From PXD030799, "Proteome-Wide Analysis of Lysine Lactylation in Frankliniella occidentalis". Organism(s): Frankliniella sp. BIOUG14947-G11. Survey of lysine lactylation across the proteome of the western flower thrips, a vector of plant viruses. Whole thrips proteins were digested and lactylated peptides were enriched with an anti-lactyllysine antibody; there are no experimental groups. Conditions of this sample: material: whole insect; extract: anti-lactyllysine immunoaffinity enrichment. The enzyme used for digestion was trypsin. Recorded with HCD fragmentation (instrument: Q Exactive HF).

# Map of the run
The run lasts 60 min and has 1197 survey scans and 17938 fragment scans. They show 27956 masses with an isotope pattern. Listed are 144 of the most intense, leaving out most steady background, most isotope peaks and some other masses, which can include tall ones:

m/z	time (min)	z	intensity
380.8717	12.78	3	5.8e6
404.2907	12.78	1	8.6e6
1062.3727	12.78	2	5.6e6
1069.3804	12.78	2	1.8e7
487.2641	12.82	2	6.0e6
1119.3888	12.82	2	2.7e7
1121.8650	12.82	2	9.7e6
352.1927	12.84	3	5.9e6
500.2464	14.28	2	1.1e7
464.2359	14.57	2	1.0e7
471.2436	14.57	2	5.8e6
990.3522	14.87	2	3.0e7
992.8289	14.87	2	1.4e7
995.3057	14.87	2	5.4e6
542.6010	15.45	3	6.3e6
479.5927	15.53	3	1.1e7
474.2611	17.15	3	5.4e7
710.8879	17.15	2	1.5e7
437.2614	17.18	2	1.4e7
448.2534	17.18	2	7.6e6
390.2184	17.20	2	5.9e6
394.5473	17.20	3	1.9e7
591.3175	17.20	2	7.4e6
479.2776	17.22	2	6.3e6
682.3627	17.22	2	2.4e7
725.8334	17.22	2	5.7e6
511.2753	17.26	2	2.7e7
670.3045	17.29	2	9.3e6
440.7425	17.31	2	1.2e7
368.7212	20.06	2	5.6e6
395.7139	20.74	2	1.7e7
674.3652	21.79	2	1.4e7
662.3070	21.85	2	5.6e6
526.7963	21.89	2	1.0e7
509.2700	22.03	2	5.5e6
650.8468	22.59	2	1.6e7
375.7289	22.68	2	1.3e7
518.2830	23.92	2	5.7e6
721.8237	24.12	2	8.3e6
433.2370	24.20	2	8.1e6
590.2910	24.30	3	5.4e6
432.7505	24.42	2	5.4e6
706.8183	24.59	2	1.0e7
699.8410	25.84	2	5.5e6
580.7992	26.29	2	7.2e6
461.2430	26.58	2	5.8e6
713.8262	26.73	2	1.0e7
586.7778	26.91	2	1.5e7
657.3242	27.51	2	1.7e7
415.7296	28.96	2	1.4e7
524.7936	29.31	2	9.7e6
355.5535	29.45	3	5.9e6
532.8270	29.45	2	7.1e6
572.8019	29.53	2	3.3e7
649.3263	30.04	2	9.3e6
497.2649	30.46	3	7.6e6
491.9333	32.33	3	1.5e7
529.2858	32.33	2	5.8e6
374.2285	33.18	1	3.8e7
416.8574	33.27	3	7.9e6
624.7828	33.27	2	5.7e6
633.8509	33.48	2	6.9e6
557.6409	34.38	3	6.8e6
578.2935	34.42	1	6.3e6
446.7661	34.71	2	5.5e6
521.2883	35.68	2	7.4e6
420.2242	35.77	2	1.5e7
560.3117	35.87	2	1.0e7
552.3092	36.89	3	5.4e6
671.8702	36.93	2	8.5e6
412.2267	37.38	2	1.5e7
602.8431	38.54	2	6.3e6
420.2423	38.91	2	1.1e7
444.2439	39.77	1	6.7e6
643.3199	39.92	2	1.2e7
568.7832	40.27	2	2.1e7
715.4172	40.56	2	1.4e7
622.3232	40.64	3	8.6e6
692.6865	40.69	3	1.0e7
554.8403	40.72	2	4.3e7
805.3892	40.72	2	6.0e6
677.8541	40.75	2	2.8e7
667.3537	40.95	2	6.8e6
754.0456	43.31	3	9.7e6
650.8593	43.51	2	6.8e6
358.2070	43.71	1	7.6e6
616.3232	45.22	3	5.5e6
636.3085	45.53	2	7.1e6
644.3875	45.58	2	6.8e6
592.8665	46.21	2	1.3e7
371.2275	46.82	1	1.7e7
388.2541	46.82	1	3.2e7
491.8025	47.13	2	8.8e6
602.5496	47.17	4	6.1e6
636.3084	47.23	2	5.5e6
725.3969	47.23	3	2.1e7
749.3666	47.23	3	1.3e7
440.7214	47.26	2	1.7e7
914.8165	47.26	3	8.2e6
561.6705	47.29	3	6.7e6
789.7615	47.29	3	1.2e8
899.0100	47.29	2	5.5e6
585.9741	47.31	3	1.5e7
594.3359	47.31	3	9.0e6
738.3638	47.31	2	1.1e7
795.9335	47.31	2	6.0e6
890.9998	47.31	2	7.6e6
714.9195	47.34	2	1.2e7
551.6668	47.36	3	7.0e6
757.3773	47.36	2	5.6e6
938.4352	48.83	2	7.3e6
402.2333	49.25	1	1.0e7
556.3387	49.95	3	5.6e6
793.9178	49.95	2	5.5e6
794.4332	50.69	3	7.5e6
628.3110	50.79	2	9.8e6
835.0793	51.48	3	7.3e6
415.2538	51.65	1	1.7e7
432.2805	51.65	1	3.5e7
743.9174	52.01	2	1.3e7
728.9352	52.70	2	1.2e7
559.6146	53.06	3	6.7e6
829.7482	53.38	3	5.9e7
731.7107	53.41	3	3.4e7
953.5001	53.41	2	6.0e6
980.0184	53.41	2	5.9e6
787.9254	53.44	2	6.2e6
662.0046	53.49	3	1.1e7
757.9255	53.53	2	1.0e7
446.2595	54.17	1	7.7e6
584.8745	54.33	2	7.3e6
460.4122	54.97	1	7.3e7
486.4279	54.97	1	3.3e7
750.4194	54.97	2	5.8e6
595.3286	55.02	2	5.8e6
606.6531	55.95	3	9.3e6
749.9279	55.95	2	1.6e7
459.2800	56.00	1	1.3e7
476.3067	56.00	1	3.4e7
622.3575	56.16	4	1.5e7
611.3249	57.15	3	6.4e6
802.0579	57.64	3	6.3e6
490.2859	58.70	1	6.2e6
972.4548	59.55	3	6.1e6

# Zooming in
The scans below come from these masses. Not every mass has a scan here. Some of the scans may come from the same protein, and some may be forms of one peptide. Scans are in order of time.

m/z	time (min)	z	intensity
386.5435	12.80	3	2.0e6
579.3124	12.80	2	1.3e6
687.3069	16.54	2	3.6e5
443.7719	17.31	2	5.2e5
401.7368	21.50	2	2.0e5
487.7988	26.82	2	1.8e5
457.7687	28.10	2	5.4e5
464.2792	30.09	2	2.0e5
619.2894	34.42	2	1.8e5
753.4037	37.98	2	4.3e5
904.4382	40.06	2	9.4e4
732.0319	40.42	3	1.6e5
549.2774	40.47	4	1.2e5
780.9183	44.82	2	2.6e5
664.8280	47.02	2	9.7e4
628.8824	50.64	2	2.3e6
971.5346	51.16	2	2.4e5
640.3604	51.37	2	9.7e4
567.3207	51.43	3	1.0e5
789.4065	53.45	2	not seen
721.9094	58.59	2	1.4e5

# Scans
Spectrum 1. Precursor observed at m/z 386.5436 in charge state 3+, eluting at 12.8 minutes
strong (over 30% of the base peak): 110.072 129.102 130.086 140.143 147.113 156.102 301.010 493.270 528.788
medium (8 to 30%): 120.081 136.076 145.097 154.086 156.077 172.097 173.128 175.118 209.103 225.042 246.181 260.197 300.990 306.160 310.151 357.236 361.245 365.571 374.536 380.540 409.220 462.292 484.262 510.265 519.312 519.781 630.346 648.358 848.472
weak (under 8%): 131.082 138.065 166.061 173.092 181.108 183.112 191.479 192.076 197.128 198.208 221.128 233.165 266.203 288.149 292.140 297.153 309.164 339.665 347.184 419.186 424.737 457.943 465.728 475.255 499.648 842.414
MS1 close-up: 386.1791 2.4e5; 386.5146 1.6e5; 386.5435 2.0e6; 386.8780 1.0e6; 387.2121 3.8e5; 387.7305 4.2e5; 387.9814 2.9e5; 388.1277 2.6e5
Top candidate: TAHK(+72.02)EGTTLK
Confidence: 90%
Competing matches: none in contention
Protein: fumarate hydratase (LOC113211942, A0A6J1T3T7, Frankliniella occidentalis)
Assignments:
- imm. H, 110.07
- y1-H2O, 129.10
- y1-NH3, 130.09
- a2, 145.10
- y1, 147.11
- b2, 173.09
- internal AH-CO, 181.11
- internal AH, 209.10
- y2, 260.20
- b3-H2O, 292.14
- b3, 310.15
- b6-H2O 2+, 339.67
- y3, 361.25
- precursor-H2O 3+, 380.54
- internal AHK(+72.02), 409.22
- y7 2+, 424.74
- y4, 462.29
- y8-H2O 2+, 484.26
- y8 2+, 493.27
- b4, 510.27
- y5, 519.31
- y9-H2O 2+, 519.78
- y9 2+, 528.79
- y6-H2O, 630.35
- y6, 648.36
- y7, 848.47

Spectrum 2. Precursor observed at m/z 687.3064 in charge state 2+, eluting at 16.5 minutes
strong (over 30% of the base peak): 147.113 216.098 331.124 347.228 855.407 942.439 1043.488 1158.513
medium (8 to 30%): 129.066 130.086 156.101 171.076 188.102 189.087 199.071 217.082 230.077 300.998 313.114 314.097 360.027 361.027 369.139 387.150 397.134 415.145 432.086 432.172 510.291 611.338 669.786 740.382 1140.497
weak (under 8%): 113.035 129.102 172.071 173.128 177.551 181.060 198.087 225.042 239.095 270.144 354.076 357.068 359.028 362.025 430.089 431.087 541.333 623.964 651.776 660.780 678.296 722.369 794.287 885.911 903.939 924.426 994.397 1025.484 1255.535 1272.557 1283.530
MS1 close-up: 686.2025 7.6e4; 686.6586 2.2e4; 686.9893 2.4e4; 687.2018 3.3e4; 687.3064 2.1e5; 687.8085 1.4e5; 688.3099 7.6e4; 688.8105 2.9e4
Top candidate: TNDTSDETYK(+72.02)K
Confidence: 90%
Competing matches: none in contention
Protein: Hydroxyacyl-coenzyme A dehydrogenase, mitochondrial (LOC113217276, A0A6J1TQ85, Frankliniella occidentalis)
Assignments:
- y1-H2O, 129.10
- y1-NH3, 130.09
- y1, 147.11
- internal TS-H2O, 171.08
- a2, 188.10
- internal TS, 189.09
- b2-H2O, 198.09
- b2-NH3, 199.07
- b2, 216.10
- internal DT, 217.08
- internal ND, 230.08
- b3-H2O, 313.11
- b3-NH3, 314.10
- b3, 331.12
- y2, 347.23
- b4-NH3, 415.15
- b4, 432.17
- y3, 510.29
- y4, 611.34
- precursor-H2O 2+, 678.30
- y5-H2O, 722.37
- y5, 740.38
- y6, 855.41
- y7-H2O, 924.43
- y7, 942.44
- y8-H2O, 1025.48
- y8, 1043.49
- y9-H2O, 1140.50
- y9, 1158.51
- y10-NH3, 1255.54
- y10, 1272.56

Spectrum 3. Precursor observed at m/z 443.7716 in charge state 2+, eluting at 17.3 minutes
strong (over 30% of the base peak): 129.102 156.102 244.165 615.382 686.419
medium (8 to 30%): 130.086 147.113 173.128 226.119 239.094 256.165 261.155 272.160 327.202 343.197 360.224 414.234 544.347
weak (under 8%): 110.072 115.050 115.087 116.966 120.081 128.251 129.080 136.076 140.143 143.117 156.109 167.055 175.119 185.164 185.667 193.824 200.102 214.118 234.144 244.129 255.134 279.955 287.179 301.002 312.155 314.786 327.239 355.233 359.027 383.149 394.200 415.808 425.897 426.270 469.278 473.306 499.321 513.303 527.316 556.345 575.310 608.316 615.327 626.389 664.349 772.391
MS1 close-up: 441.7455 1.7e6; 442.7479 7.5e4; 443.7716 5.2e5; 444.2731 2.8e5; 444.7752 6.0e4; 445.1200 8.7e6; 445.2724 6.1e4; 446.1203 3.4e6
Top candidate: K(+72.02)AAALVNK
Confidence: 90%
Competing matches: none in contention
Protein: fumarate hydratase (LOC113211942, A0A6J1T3T7, Frankliniella occidentalis)
Assignments:
- y1-H2O, 129.10
- y1-NH3, 130.09
- y1, 147.11
- a1, 173.13
- internal VN, 214.12
- y2-NH3, 244.13
- a2, 244.17
- b2-NH3, 255.13
- internal AAL, 256.17
- y2, 261.16
- b2, 272.16
- internal LVN, 327.20
- b3, 343.20
- internal AALV, 355.23
- y3, 360.22
- b4, 414.23
- y4, 473.31
- a5, 499.32
- b5, 527.32
- y5, 544.35
- y6, 615.38
- b6, 626.39
- y7, 686.42

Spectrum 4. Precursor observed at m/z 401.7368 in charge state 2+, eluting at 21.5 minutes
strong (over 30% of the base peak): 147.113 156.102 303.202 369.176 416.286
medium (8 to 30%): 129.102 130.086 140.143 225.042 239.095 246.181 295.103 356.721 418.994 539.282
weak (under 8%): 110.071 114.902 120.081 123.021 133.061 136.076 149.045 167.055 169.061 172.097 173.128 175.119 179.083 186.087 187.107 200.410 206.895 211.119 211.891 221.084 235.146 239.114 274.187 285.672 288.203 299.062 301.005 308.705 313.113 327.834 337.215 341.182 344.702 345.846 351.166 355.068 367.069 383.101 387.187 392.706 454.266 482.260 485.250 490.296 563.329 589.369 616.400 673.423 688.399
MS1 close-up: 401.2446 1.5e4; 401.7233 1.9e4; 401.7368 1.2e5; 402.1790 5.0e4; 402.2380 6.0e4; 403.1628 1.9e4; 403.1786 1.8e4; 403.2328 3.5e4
Top candidate: EGK(+72.02)LGVK
Confidence: 90%
Competing matches: none in contention
Protein: Hydroxyacyl-coenzyme A dehydrogenase, mitochondrial (LOC113217276, A0A6J1TQ85, Frankliniella occidentalis)
Assignments:
- y1-H2O, 129.10
- y1-NH3, 130.09
- y1, 147.11
- b2-H2O, 169.06
- y2, 246.18
- y3, 303.20
- y5 2+, 308.71
- y6 2+, 337.22
- b3-H2O, 369.18
- b3, 387.19
- y4, 416.29
- b4-H2O, 482.26
- b5-H2O, 539.28
- y5, 616.40
- y6, 673.42

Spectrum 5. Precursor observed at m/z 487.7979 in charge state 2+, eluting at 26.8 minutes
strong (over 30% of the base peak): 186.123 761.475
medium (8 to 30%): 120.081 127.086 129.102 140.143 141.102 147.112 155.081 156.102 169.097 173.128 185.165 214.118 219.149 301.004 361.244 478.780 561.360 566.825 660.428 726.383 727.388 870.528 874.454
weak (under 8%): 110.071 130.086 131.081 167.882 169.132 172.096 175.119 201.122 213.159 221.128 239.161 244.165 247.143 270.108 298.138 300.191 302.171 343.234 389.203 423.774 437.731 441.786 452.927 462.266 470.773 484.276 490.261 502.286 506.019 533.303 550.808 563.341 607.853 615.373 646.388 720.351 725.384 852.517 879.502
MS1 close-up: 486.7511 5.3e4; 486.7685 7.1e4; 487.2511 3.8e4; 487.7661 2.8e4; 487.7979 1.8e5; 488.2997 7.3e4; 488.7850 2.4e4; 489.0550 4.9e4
Top candidate: NVTVK(+72.02)TIK
Confidence: 90%
Competing matches: none in contention
Protein: Nucleosome assembly protein 1-like 1-B (LOC113211766, A0A6J1SXQ3, Frankliniella occidentalis)
Assignments:
- y1-H2O, 129.10
- y1-NH3, 130.09
- y1, 147.11
- a2, 186.12
- b2, 214.12
- b3-NH3, 298.14
- internal VTV, 300.19
- y3-H2O, 343.23
- y3, 361.24
- internal TVK(+72.02)T, 502.29
- y4, 561.36
- y5, 660.43
- y6, 761.48

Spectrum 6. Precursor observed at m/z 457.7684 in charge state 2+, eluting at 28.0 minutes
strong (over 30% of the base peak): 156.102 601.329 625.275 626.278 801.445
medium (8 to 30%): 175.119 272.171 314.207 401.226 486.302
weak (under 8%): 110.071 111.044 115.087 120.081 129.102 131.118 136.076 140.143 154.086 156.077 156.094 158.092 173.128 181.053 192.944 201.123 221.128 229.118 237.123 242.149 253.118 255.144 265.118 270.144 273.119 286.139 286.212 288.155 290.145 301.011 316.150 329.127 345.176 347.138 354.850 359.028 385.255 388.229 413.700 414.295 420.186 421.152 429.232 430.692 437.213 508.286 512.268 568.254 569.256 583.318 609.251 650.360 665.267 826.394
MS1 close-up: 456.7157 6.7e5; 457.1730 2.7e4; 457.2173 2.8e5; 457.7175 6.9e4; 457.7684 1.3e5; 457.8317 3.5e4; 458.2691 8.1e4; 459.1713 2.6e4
Top candidate: IK(+72.02)DTLPR
Confidence: 90%
Competing matches: none in contention
Protein: fumarate hydratase (LOC113211942, A0A6J1T3T7, Frankliniella occidentalis)
Assignments:
- y1-NH3, 158.09
- y1, 175.12
- y2-NH3, 255.14
- y2, 272.17
- a2, 286.21
- b2, 314.21
- y3, 385.26
- y6 2+, 401.23
- b3, 429.23
- y4, 486.30
- b4-H2O, 512.27
- y5-H2O, 583.32
- y5, 601.33
- y6, 801.45

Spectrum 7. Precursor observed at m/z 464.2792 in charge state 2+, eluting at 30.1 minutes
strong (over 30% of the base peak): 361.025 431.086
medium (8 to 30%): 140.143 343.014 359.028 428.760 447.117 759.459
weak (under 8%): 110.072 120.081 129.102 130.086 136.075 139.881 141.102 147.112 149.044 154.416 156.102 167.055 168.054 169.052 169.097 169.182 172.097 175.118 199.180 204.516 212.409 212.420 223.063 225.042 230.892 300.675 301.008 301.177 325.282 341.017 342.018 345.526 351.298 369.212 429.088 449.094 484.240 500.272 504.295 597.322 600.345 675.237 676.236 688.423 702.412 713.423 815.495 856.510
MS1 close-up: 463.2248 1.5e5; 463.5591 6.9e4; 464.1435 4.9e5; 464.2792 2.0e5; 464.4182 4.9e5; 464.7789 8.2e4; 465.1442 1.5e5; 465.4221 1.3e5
Top candidate: APAK(+72.02)DLIK
Confidence: 90%
Competing matches: none in contention
Protein: Protein yellow (LOC113207251, A0A9C6XB07, Frankliniella occidentalis)
Assignments:
- y1-H2O, 129.10
- y1-NH3, 130.09
- a2, 141.10
- y1, 147.11
- b2, 169.10
- y7 2+, 428.76
- y5, 688.42
- y6, 759.46
- y7, 856.51

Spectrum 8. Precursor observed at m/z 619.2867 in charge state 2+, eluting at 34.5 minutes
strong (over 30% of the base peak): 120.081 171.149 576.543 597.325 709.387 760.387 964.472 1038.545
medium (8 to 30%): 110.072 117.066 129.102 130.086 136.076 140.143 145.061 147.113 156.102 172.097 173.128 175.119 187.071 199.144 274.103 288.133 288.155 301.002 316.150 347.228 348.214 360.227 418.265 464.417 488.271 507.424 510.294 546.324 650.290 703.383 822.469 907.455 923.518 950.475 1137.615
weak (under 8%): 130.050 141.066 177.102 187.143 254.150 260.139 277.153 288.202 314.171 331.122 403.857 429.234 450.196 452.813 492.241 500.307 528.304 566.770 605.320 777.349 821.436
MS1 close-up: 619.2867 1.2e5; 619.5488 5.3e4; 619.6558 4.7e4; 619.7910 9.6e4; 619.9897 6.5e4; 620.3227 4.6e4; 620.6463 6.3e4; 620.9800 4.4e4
Top candidate: SGEGFYSYK(+72.02)K
Confidence: 90%
Competing matches: none in contention
Protein: Hydroxyacyl-coenzyme A dehydrogenase, mitochondrial (LOC113217276, A0A6J1TQ85, Frankliniella occidentalis)
Assignments:
- a2, 117.07
- imm. F, 120.08
- y1-H2O, 129.10
- y1-NH3, 130.09
- imm. Y, 136.08
- b2, 145.06
- y1, 147.11
- b3, 274.10
- b4, 331.12
- y2, 347.23
- y3, 510.29
- y9-H2O 2+, 566.77
- y4, 597.33
- y5, 760.39
- y6, 907.46
- y7, 964.47

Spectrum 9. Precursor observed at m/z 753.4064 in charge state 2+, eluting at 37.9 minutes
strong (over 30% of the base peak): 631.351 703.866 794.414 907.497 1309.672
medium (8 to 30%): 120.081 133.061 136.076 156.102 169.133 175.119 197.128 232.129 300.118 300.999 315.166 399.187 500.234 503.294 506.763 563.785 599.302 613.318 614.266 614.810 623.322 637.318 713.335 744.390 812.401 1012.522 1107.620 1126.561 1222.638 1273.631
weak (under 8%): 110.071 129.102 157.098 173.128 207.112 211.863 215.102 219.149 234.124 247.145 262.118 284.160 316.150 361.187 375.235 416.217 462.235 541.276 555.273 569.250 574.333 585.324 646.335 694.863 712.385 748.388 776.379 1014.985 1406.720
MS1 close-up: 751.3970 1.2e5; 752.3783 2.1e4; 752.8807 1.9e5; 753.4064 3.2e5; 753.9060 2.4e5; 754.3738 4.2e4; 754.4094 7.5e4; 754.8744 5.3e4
Top candidate: VPSDK(+72.02)LYGAQTVR
Confidence: 90%
Competing matches: none in contention
Protein: fumarate hydratase (LOC113211942, A0A6J1T3T7, Frankliniella occidentalis)
Assignments:
- imm. Y, 136.08
- a2, 169.13
- y1, 175.12
- b2, 197.13
- b3, 284.16
- internal PSD, 300.12
- internal DK(+72.02), 316.15
- y3, 375.24
- b4, 399.19
- internal PSDK(+72.02), 500.23
- y4, 503.29
- y5, 574.33
- b5, 599.30
- internal PSDK(+72.02)L, 613.32
- y6, 631.35
- y11-H2O 2+, 646.34
- y12-H2O 2+, 694.86
- y12 2+, 703.87
- b6, 712.39
- precursor-H2O 2+, 744.39
- internal PSDK(+72.02)LY, 776.38
- y7, 794.41
- y8, 907.50
- y9, 1107.62
- y10, 1222.64
- y11, 1309.67
- y12, 1406.72

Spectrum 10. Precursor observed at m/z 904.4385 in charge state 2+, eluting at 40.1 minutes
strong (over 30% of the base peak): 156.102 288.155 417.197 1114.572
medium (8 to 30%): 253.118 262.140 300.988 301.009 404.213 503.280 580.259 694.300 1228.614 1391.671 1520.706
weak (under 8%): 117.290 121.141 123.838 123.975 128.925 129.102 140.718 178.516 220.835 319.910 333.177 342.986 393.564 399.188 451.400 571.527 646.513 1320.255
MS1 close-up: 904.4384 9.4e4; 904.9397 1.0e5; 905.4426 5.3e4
Top candidate: SK(+72.02)EYNPDTNALVAADK
Confidence: 90%
Competing matches: none in contention
Protein: Protein yellow (LOC113207251, A0A9C6XB07, Frankliniella occidentalis)
Assignments:
- y1-H2O, 129.10
- y2, 262.14
- b2, 288.16
- y3, 333.18
- b3-H2O, 399.19
- y4, 404.21
- b3, 417.20
- y5, 503.28
- b4, 580.26
- b5, 694.30
- y11, 1114.57
- y12, 1228.61
- y13, 1391.67
- y14, 1520.71

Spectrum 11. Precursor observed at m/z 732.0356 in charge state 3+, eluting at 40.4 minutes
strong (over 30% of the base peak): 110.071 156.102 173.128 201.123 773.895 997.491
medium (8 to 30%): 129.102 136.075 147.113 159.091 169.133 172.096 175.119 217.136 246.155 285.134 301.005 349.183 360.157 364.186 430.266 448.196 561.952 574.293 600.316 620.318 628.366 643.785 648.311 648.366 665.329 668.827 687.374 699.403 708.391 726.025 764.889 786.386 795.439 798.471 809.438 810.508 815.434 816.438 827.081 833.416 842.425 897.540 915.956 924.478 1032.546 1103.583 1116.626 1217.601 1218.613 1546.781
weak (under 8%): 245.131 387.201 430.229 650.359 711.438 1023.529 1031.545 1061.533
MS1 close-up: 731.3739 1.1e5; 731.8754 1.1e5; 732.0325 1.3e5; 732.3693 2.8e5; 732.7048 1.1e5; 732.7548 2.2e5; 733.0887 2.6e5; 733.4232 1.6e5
Top candidate: TVYFHPLSSTHEFK(+72.02)VSSR
Confidence: 85%
Competing matches: other 15%
Protein: Protein yellow (LOC113207251, A0A9C6XB07, Frankliniella occidentalis)
Assignments:
- imm. H, 110.07
- imm. Y, 136.08
- a2, 173.13
- y1, 175.12
- b2, 201.12
- internal FH, 285.13
- y3, 349.18
- b3, 364.19
- internal YFH, 448.20
- a5, 620.32
- b5, 648.31
- y5, 648.37
- y16 3+, 665.33
- y11 2+, 668.83
- precursor-H2O 3+, 726.03
- y13-H2O 2+, 764.89
- y13 2+, 773.90
- y6, 795.44
- y14-H2O 2+, 833.42
- y14 2+, 842.43
- y15 2+, 915.96
- y7, 924.48
- y16 2+, 997.49
- y8, 1061.53
- y13, 1546.78

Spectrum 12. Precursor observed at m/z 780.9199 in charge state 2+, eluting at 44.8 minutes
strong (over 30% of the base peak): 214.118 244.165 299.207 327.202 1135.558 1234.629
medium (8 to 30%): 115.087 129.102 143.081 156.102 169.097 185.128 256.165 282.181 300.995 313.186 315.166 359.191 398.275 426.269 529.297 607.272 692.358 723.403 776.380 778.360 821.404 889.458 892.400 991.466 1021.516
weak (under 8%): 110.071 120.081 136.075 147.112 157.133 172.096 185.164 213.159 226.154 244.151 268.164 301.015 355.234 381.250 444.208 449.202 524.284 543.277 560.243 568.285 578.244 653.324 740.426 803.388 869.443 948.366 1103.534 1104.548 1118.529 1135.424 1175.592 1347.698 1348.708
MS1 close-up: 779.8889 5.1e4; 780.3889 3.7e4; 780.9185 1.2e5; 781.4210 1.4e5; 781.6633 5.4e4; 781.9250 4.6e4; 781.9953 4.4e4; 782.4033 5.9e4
Top candidate: AAALVNK(+72.02)EYGLDPK
Confidence: 90%
Competing matches: none in contention
Protein: fumarate hydratase (LOC113211942, A0A6J1T3T7, Frankliniella occidentalis)
Assignments:
- a2, 115.09
- y1-H2O, 129.10
- imm. Y, 136.08
- b2, 143.08
- y1, 147.11
- internal AL-CO, 157.13
- internal AL, 185.13
- internal LV-CO, 185.16
- internal LV, 213.16
- b3, 214.12
- y2-H2O, 226.15
- y2, 244.17
- internal AAL, 256.17
- a4, 299.21
- internal NK(+72.02), 315.17
- b4, 327.20
- internal AALV, 355.23
- y3, 359.19
- a5, 398.28
- b5, 426.27
- internal NK(+72.02)E, 444.21
- internal YGLD, 449.20
- y5, 529.30
- internal VNK(+72.02)E, 543.28
- y9 2+, 568.29
- internal NK(+72.02)EY, 607.27
- y6, 692.36
- b7-NH3, 723.40
- b7, 740.43
- y7-H2O, 803.39
- y7, 821.40
- y8, 1021.52
- y9-NH3, 1118.53
- y9, 1135.56
- y10, 1234.63

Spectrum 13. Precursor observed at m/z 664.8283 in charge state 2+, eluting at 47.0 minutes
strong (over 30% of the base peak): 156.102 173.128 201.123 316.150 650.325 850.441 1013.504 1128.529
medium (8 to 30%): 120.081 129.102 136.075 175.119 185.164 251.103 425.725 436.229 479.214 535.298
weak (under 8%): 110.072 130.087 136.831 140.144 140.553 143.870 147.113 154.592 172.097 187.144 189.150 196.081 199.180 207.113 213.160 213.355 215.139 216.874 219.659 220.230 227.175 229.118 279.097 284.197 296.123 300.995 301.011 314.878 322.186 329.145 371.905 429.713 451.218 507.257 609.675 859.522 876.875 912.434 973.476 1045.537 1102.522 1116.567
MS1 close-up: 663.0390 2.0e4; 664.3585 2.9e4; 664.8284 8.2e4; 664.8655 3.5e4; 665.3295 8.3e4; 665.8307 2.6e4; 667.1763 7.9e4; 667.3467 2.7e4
Top candidate: SLDYK(+72.02)DVNFR
Confidence: 90%
Competing matches: none in contention
Protein: Protein yellow (LOC113207251, A0A9C6XB07, Frankliniella occidentalis)
Assignments:
- imm. F, 120.08
- imm. Y, 136.08
- a2, 173.13
- y1, 175.12
- b2, 201.12
- internal LD, 229.12
- internal DY-CO, 251.10
- internal DY, 279.10
- b3, 316.15
- y2, 322.19
- internal DVN, 329.15
- y6 2+, 425.73
- y3, 436.23
- a4, 451.22
- b4, 479.21
- y7 2+, 507.26
- y4, 535.30
- y5, 650.33
- y6, 850.44
- y7, 1013.50
- y8, 1128.53

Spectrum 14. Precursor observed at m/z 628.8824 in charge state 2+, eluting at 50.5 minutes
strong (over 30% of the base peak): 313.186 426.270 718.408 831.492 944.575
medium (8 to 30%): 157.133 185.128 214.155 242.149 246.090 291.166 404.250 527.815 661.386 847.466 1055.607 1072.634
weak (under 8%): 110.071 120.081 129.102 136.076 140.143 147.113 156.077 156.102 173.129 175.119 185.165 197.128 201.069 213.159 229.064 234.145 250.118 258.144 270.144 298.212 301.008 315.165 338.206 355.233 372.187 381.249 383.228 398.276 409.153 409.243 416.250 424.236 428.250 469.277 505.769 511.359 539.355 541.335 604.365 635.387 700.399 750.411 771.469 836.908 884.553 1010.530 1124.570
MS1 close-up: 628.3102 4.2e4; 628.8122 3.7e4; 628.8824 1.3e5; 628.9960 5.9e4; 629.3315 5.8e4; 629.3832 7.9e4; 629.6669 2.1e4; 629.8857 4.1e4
Top candidate: AIQLLGGK(+72.02)LGSK
Confidence: 90%
Competing matches: none in contention
Protein: fumarate hydratase (LOC113211942, A0A6J1T3T7, Frankliniella occidentalis)
Assignments:
- y1-H2O, 129.10
- y1, 147.11
- a2, 157.13
- b2, 185.13
- internal IQ-CO, 214.16
- y2, 234.15
- internal IQ, 242.15
- internal GK(+72.02), 258.14
- y3, 291.17
- b3, 313.19
- internal GGK(+72.02), 315.17
- internal IQL, 355.23
- a4, 398.28
- y4, 404.25
- b4-NH3, 409.24
- y8 2+, 416.25
- b4, 426.27
- internal LGGK(+72.02), 428.25
- a5, 511.36
- y10-H2O 2+, 527.82
- b5, 539.36
- y5, 604.37
- b7-H2O, 635.39
- y6, 661.39
- y7-H2O, 700.40
- y7, 718.41
- y8, 831.49
- y9, 944.58
- y10-NH3, 1055.61
- y10, 1072.63

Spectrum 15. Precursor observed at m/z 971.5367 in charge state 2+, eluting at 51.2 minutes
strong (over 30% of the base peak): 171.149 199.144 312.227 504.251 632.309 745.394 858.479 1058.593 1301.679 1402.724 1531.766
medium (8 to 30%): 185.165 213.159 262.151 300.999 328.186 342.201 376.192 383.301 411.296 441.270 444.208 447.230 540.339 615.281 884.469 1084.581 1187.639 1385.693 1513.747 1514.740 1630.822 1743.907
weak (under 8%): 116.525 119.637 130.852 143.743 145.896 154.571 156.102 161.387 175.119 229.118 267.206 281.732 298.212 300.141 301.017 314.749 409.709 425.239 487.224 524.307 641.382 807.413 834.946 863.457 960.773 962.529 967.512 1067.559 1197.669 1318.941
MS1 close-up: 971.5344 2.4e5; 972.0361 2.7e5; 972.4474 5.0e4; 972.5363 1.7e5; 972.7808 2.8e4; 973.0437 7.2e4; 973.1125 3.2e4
Top candidate: VVLVETNEK(+72.02)LLQGANSR
Confidence: 90%
Competing matches: none in contention
Protein: Hydroxyacyl-coenzyme A dehydrogenase, mitochondrial (LOC113217276, A0A6J1TQ85, Frankliniella occidentalis)
Assignments:
- a2, 171.15
- y1, 175.12
- internal VL-CO, 185.17
- b2, 199.14
- internal VL, 213.16
- internal VE, 229.12
- y2, 262.15
- b3, 312.23
- internal LVE, 342.20
- y3, 376.19
- a4, 383.30
- b4, 411.30
- internal VLVE, 441.27
- internal NEK(+72.02), 444.21
- y4, 447.23
- y5-NH3, 487.22
- y5, 504.25
- b5, 540.34
- y6-NH3, 615.28
- y6, 632.31
- b6, 641.38
- y7, 745.39
- y14-NH3 2+, 807.41
- y8, 858.48
- y15-H2O 2+, 863.46
- b8, 884.47
- precursor-H2O 2+, 962.53
- y9, 1058.59
- b9-NH3, 1067.56
- b9, 1084.58
- y10, 1187.64
- b10, 1197.67
- y11, 1301.68
- y12-NH3, 1385.69
- y12, 1402.72
- y13-H2O, 1513.75
- y13-NH3, 1514.74
- y13, 1531.77
- y14, 1630.82
- y15, 1743.91

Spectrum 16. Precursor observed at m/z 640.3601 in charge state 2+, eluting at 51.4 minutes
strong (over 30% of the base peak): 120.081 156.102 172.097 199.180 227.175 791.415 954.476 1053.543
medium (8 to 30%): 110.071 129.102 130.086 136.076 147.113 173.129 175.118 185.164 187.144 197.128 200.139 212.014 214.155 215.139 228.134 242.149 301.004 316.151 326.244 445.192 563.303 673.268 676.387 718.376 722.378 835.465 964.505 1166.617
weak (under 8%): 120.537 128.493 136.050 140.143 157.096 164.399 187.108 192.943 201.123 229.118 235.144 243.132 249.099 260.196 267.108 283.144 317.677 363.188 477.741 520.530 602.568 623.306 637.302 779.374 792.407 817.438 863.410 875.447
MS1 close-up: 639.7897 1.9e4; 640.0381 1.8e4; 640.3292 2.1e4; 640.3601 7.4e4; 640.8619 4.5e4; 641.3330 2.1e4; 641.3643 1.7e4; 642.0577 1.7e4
Top candidate: LLVYDLK(+72.02)TDK
Confidence: 90%
Competing matches: none in contention
Protein: Protein yellow (LOC113207251, A0A9C6XB07, Frankliniella occidentalis)
Assignments:
- y1-H2O, 129.10
- y1-NH3, 130.09
- imm. Y, 136.08
- y1, 147.11
- a2, 199.18
- internal DL-CO, 201.12
- b2, 227.18
- internal DL, 229.12
- b3, 326.24
- y3, 363.19
- y7 2+, 477.74
- y4, 563.30
- y5, 676.39
- y6, 791.42
- y7, 954.48
- y8, 1053.54

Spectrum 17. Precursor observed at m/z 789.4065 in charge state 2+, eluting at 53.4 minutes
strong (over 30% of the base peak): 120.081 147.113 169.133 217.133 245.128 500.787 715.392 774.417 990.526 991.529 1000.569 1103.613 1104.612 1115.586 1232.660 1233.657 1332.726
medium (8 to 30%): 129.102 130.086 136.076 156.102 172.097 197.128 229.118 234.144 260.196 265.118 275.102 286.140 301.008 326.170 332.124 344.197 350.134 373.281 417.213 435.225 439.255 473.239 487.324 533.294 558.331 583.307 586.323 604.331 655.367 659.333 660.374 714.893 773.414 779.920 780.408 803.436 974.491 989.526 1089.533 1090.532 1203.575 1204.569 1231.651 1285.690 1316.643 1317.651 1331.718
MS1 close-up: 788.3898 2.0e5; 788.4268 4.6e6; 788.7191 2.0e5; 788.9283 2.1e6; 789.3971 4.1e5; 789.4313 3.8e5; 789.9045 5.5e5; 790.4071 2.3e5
Top candidate: EYGLDPK(+72.02)VADAISK
Confidence: 90%
Competing matches: none in contention
Protein: fumarate hydratase (LOC113211942, A0A6J1T3T7, Frankliniella occidentalis)
Assignments:
- y1-H2O, 129.10
- y1-NH3, 130.09
- imm. Y, 136.08
- y1, 147.11
- y2, 234.14
- a2, 265.12
- b2-H2O, 275.10
- internal GLD, 286.14
- internal LDP, 326.17
- b3-H2O, 332.12
- b3, 350.13
- y9 2+, 500.79
- y5, 533.29
- internal PK(+72.02)VAD, 583.31
- y6-H2O, 586.32
- y6, 604.33
- precursor-H2O 2+, 780.41
- b8, 974.49
- y9, 1000.57
- y10, 1115.59
- y12, 1285.69

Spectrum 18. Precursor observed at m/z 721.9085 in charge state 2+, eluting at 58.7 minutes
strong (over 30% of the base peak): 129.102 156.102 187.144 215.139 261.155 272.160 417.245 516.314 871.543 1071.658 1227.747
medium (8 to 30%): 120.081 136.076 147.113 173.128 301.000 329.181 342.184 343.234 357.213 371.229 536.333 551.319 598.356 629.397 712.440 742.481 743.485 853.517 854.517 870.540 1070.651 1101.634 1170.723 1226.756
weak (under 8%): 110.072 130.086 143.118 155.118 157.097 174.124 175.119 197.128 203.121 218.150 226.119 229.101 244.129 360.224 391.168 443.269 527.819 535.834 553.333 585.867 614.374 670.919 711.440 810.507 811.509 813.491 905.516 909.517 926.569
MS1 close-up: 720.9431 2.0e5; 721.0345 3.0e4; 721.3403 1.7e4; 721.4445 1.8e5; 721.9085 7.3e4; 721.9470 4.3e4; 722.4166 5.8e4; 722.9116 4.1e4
Top candidate: MPLPVVK(+72.02)GMGTLK
Confidence: 35%
Competing matches: other 65%
Protein: fumarate hydratase (LOC113211942, A0A6J1T3T7, Frankliniella occidentalis), if the peptide is right
Assignments:
- y1-H2O, 129.10
- y1-NH3, 130.09
- y1, 147.11
- b2, 229.10
- b3, 342.18
- y3-H2O, 343.23
- y10 2+, 551.32
- y8, 905.52
- y10, 1101.63

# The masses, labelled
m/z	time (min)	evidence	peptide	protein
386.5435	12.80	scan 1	TAHK(+72.02)EGTTLK	fumarate hydratase (A0A6J1T3T7)
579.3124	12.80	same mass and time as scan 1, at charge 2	TAHK(+72.02)EGTTLK	fumarate hydratase (A0A6J1T3T7)
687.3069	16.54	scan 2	TNDTSDETYK(+72.02)K	Hydroxyacyl-coenzyme A dehydrogenase, mitochondrial (A0A6J1TQ85)
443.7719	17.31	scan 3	K(+72.02)AAALVNK	fumarate hydratase (A0A6J1T3T7)
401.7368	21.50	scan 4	EGK(+72.02)LGVK	Hydroxyacyl-coenzyme A dehydrogenase, mitochondrial (A0A6J1TQ85)
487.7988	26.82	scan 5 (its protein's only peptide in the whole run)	NVTVK(+72.02)TIK	Nucleosome assembly protein 1-like 1-B (A0A6J1SXQ3) (rests on one peptide)
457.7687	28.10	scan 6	IK(+72.02)DTLPR	fumarate hydratase (A0A6J1T3T7)
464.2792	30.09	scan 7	APAK(+72.02)DLIK	Protein yellow (A0A9C6XB07)
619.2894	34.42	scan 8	SGEGFYSYK(+72.02)K	Hydroxyacyl-coenzyme A dehydrogenase, mitochondrial (A0A6J1TQ85)
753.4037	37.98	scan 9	VPSDK(+72.02)LYGAQTVR	fumarate hydratase (A0A6J1T3T7)
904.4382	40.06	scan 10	SK(+72.02)EYNPDTNALVAADK	Protein yellow (A0A9C6XB07)
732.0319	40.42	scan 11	TVYFHPLSSTHEFK(+72.02)VSSR	Protein yellow (A0A9C6XB07)
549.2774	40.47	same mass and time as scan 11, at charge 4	TVYFHPLSSTHEFK(+72.02)VSSR	Protein yellow (A0A9C6XB07)
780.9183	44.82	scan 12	AAALVNK(+72.02)EYGLDPK	fumarate hydratase (A0A6J1T3T7)
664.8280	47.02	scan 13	SLDYK(+72.02)DVNFR	Protein yellow (A0A9C6XB07)
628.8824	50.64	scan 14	AIQLLGGK(+72.02)LGSK	fumarate hydratase (A0A6J1T3T7)
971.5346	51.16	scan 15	VVLVETNEK(+72.02)LLQGANSR	Hydroxyacyl-coenzyme A dehydrogenase, mitochondrial (A0A6J1TQ85)
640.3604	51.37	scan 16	LLVYDLK(+72.02)TDK	Protein yellow (A0A9C6XB07)
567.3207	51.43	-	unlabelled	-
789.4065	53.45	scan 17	EYGLDPK(+72.02)VADAISK	fumarate hydratase (A0A6J1T3T7)
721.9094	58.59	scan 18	MPLPVVK(+72.02)GMGTLK (only a guess)	fumarate hydratase (A0A6J1T3T7), if the peptide is right

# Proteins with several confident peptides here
- Scans 1, 3, 6, 9, 12, 14 and 17: 7 peptides of fumarate hydratase (LOC113211942, A0A6J1T3T7, Frankliniella occidentalis). These scans cover residues 55-67, 94-115, 155-166, 256-262 and 468-477 of its 504 residues. Scan 18 may belong here too.
- Scans 2, 4, 8 and 15: 4 peptides of Hydroxyacyl-coenzyme A dehydrogenase, mitochondrial (LOC113217276, A0A6J1TQ85, Frankliniella occidentalis). These scans cover residues 48-64, 181-191 and 294-310 of its 311 residues.
- Scans 7, 10, 11, 13 and 16: 5 peptides of Protein yellow (LOC113207251, A0A9C6XB07, Frankliniella occidentalis). These scans cover residues 166-175, 276-293, 351-366, 397-406 and 410-417 of its 424 residues.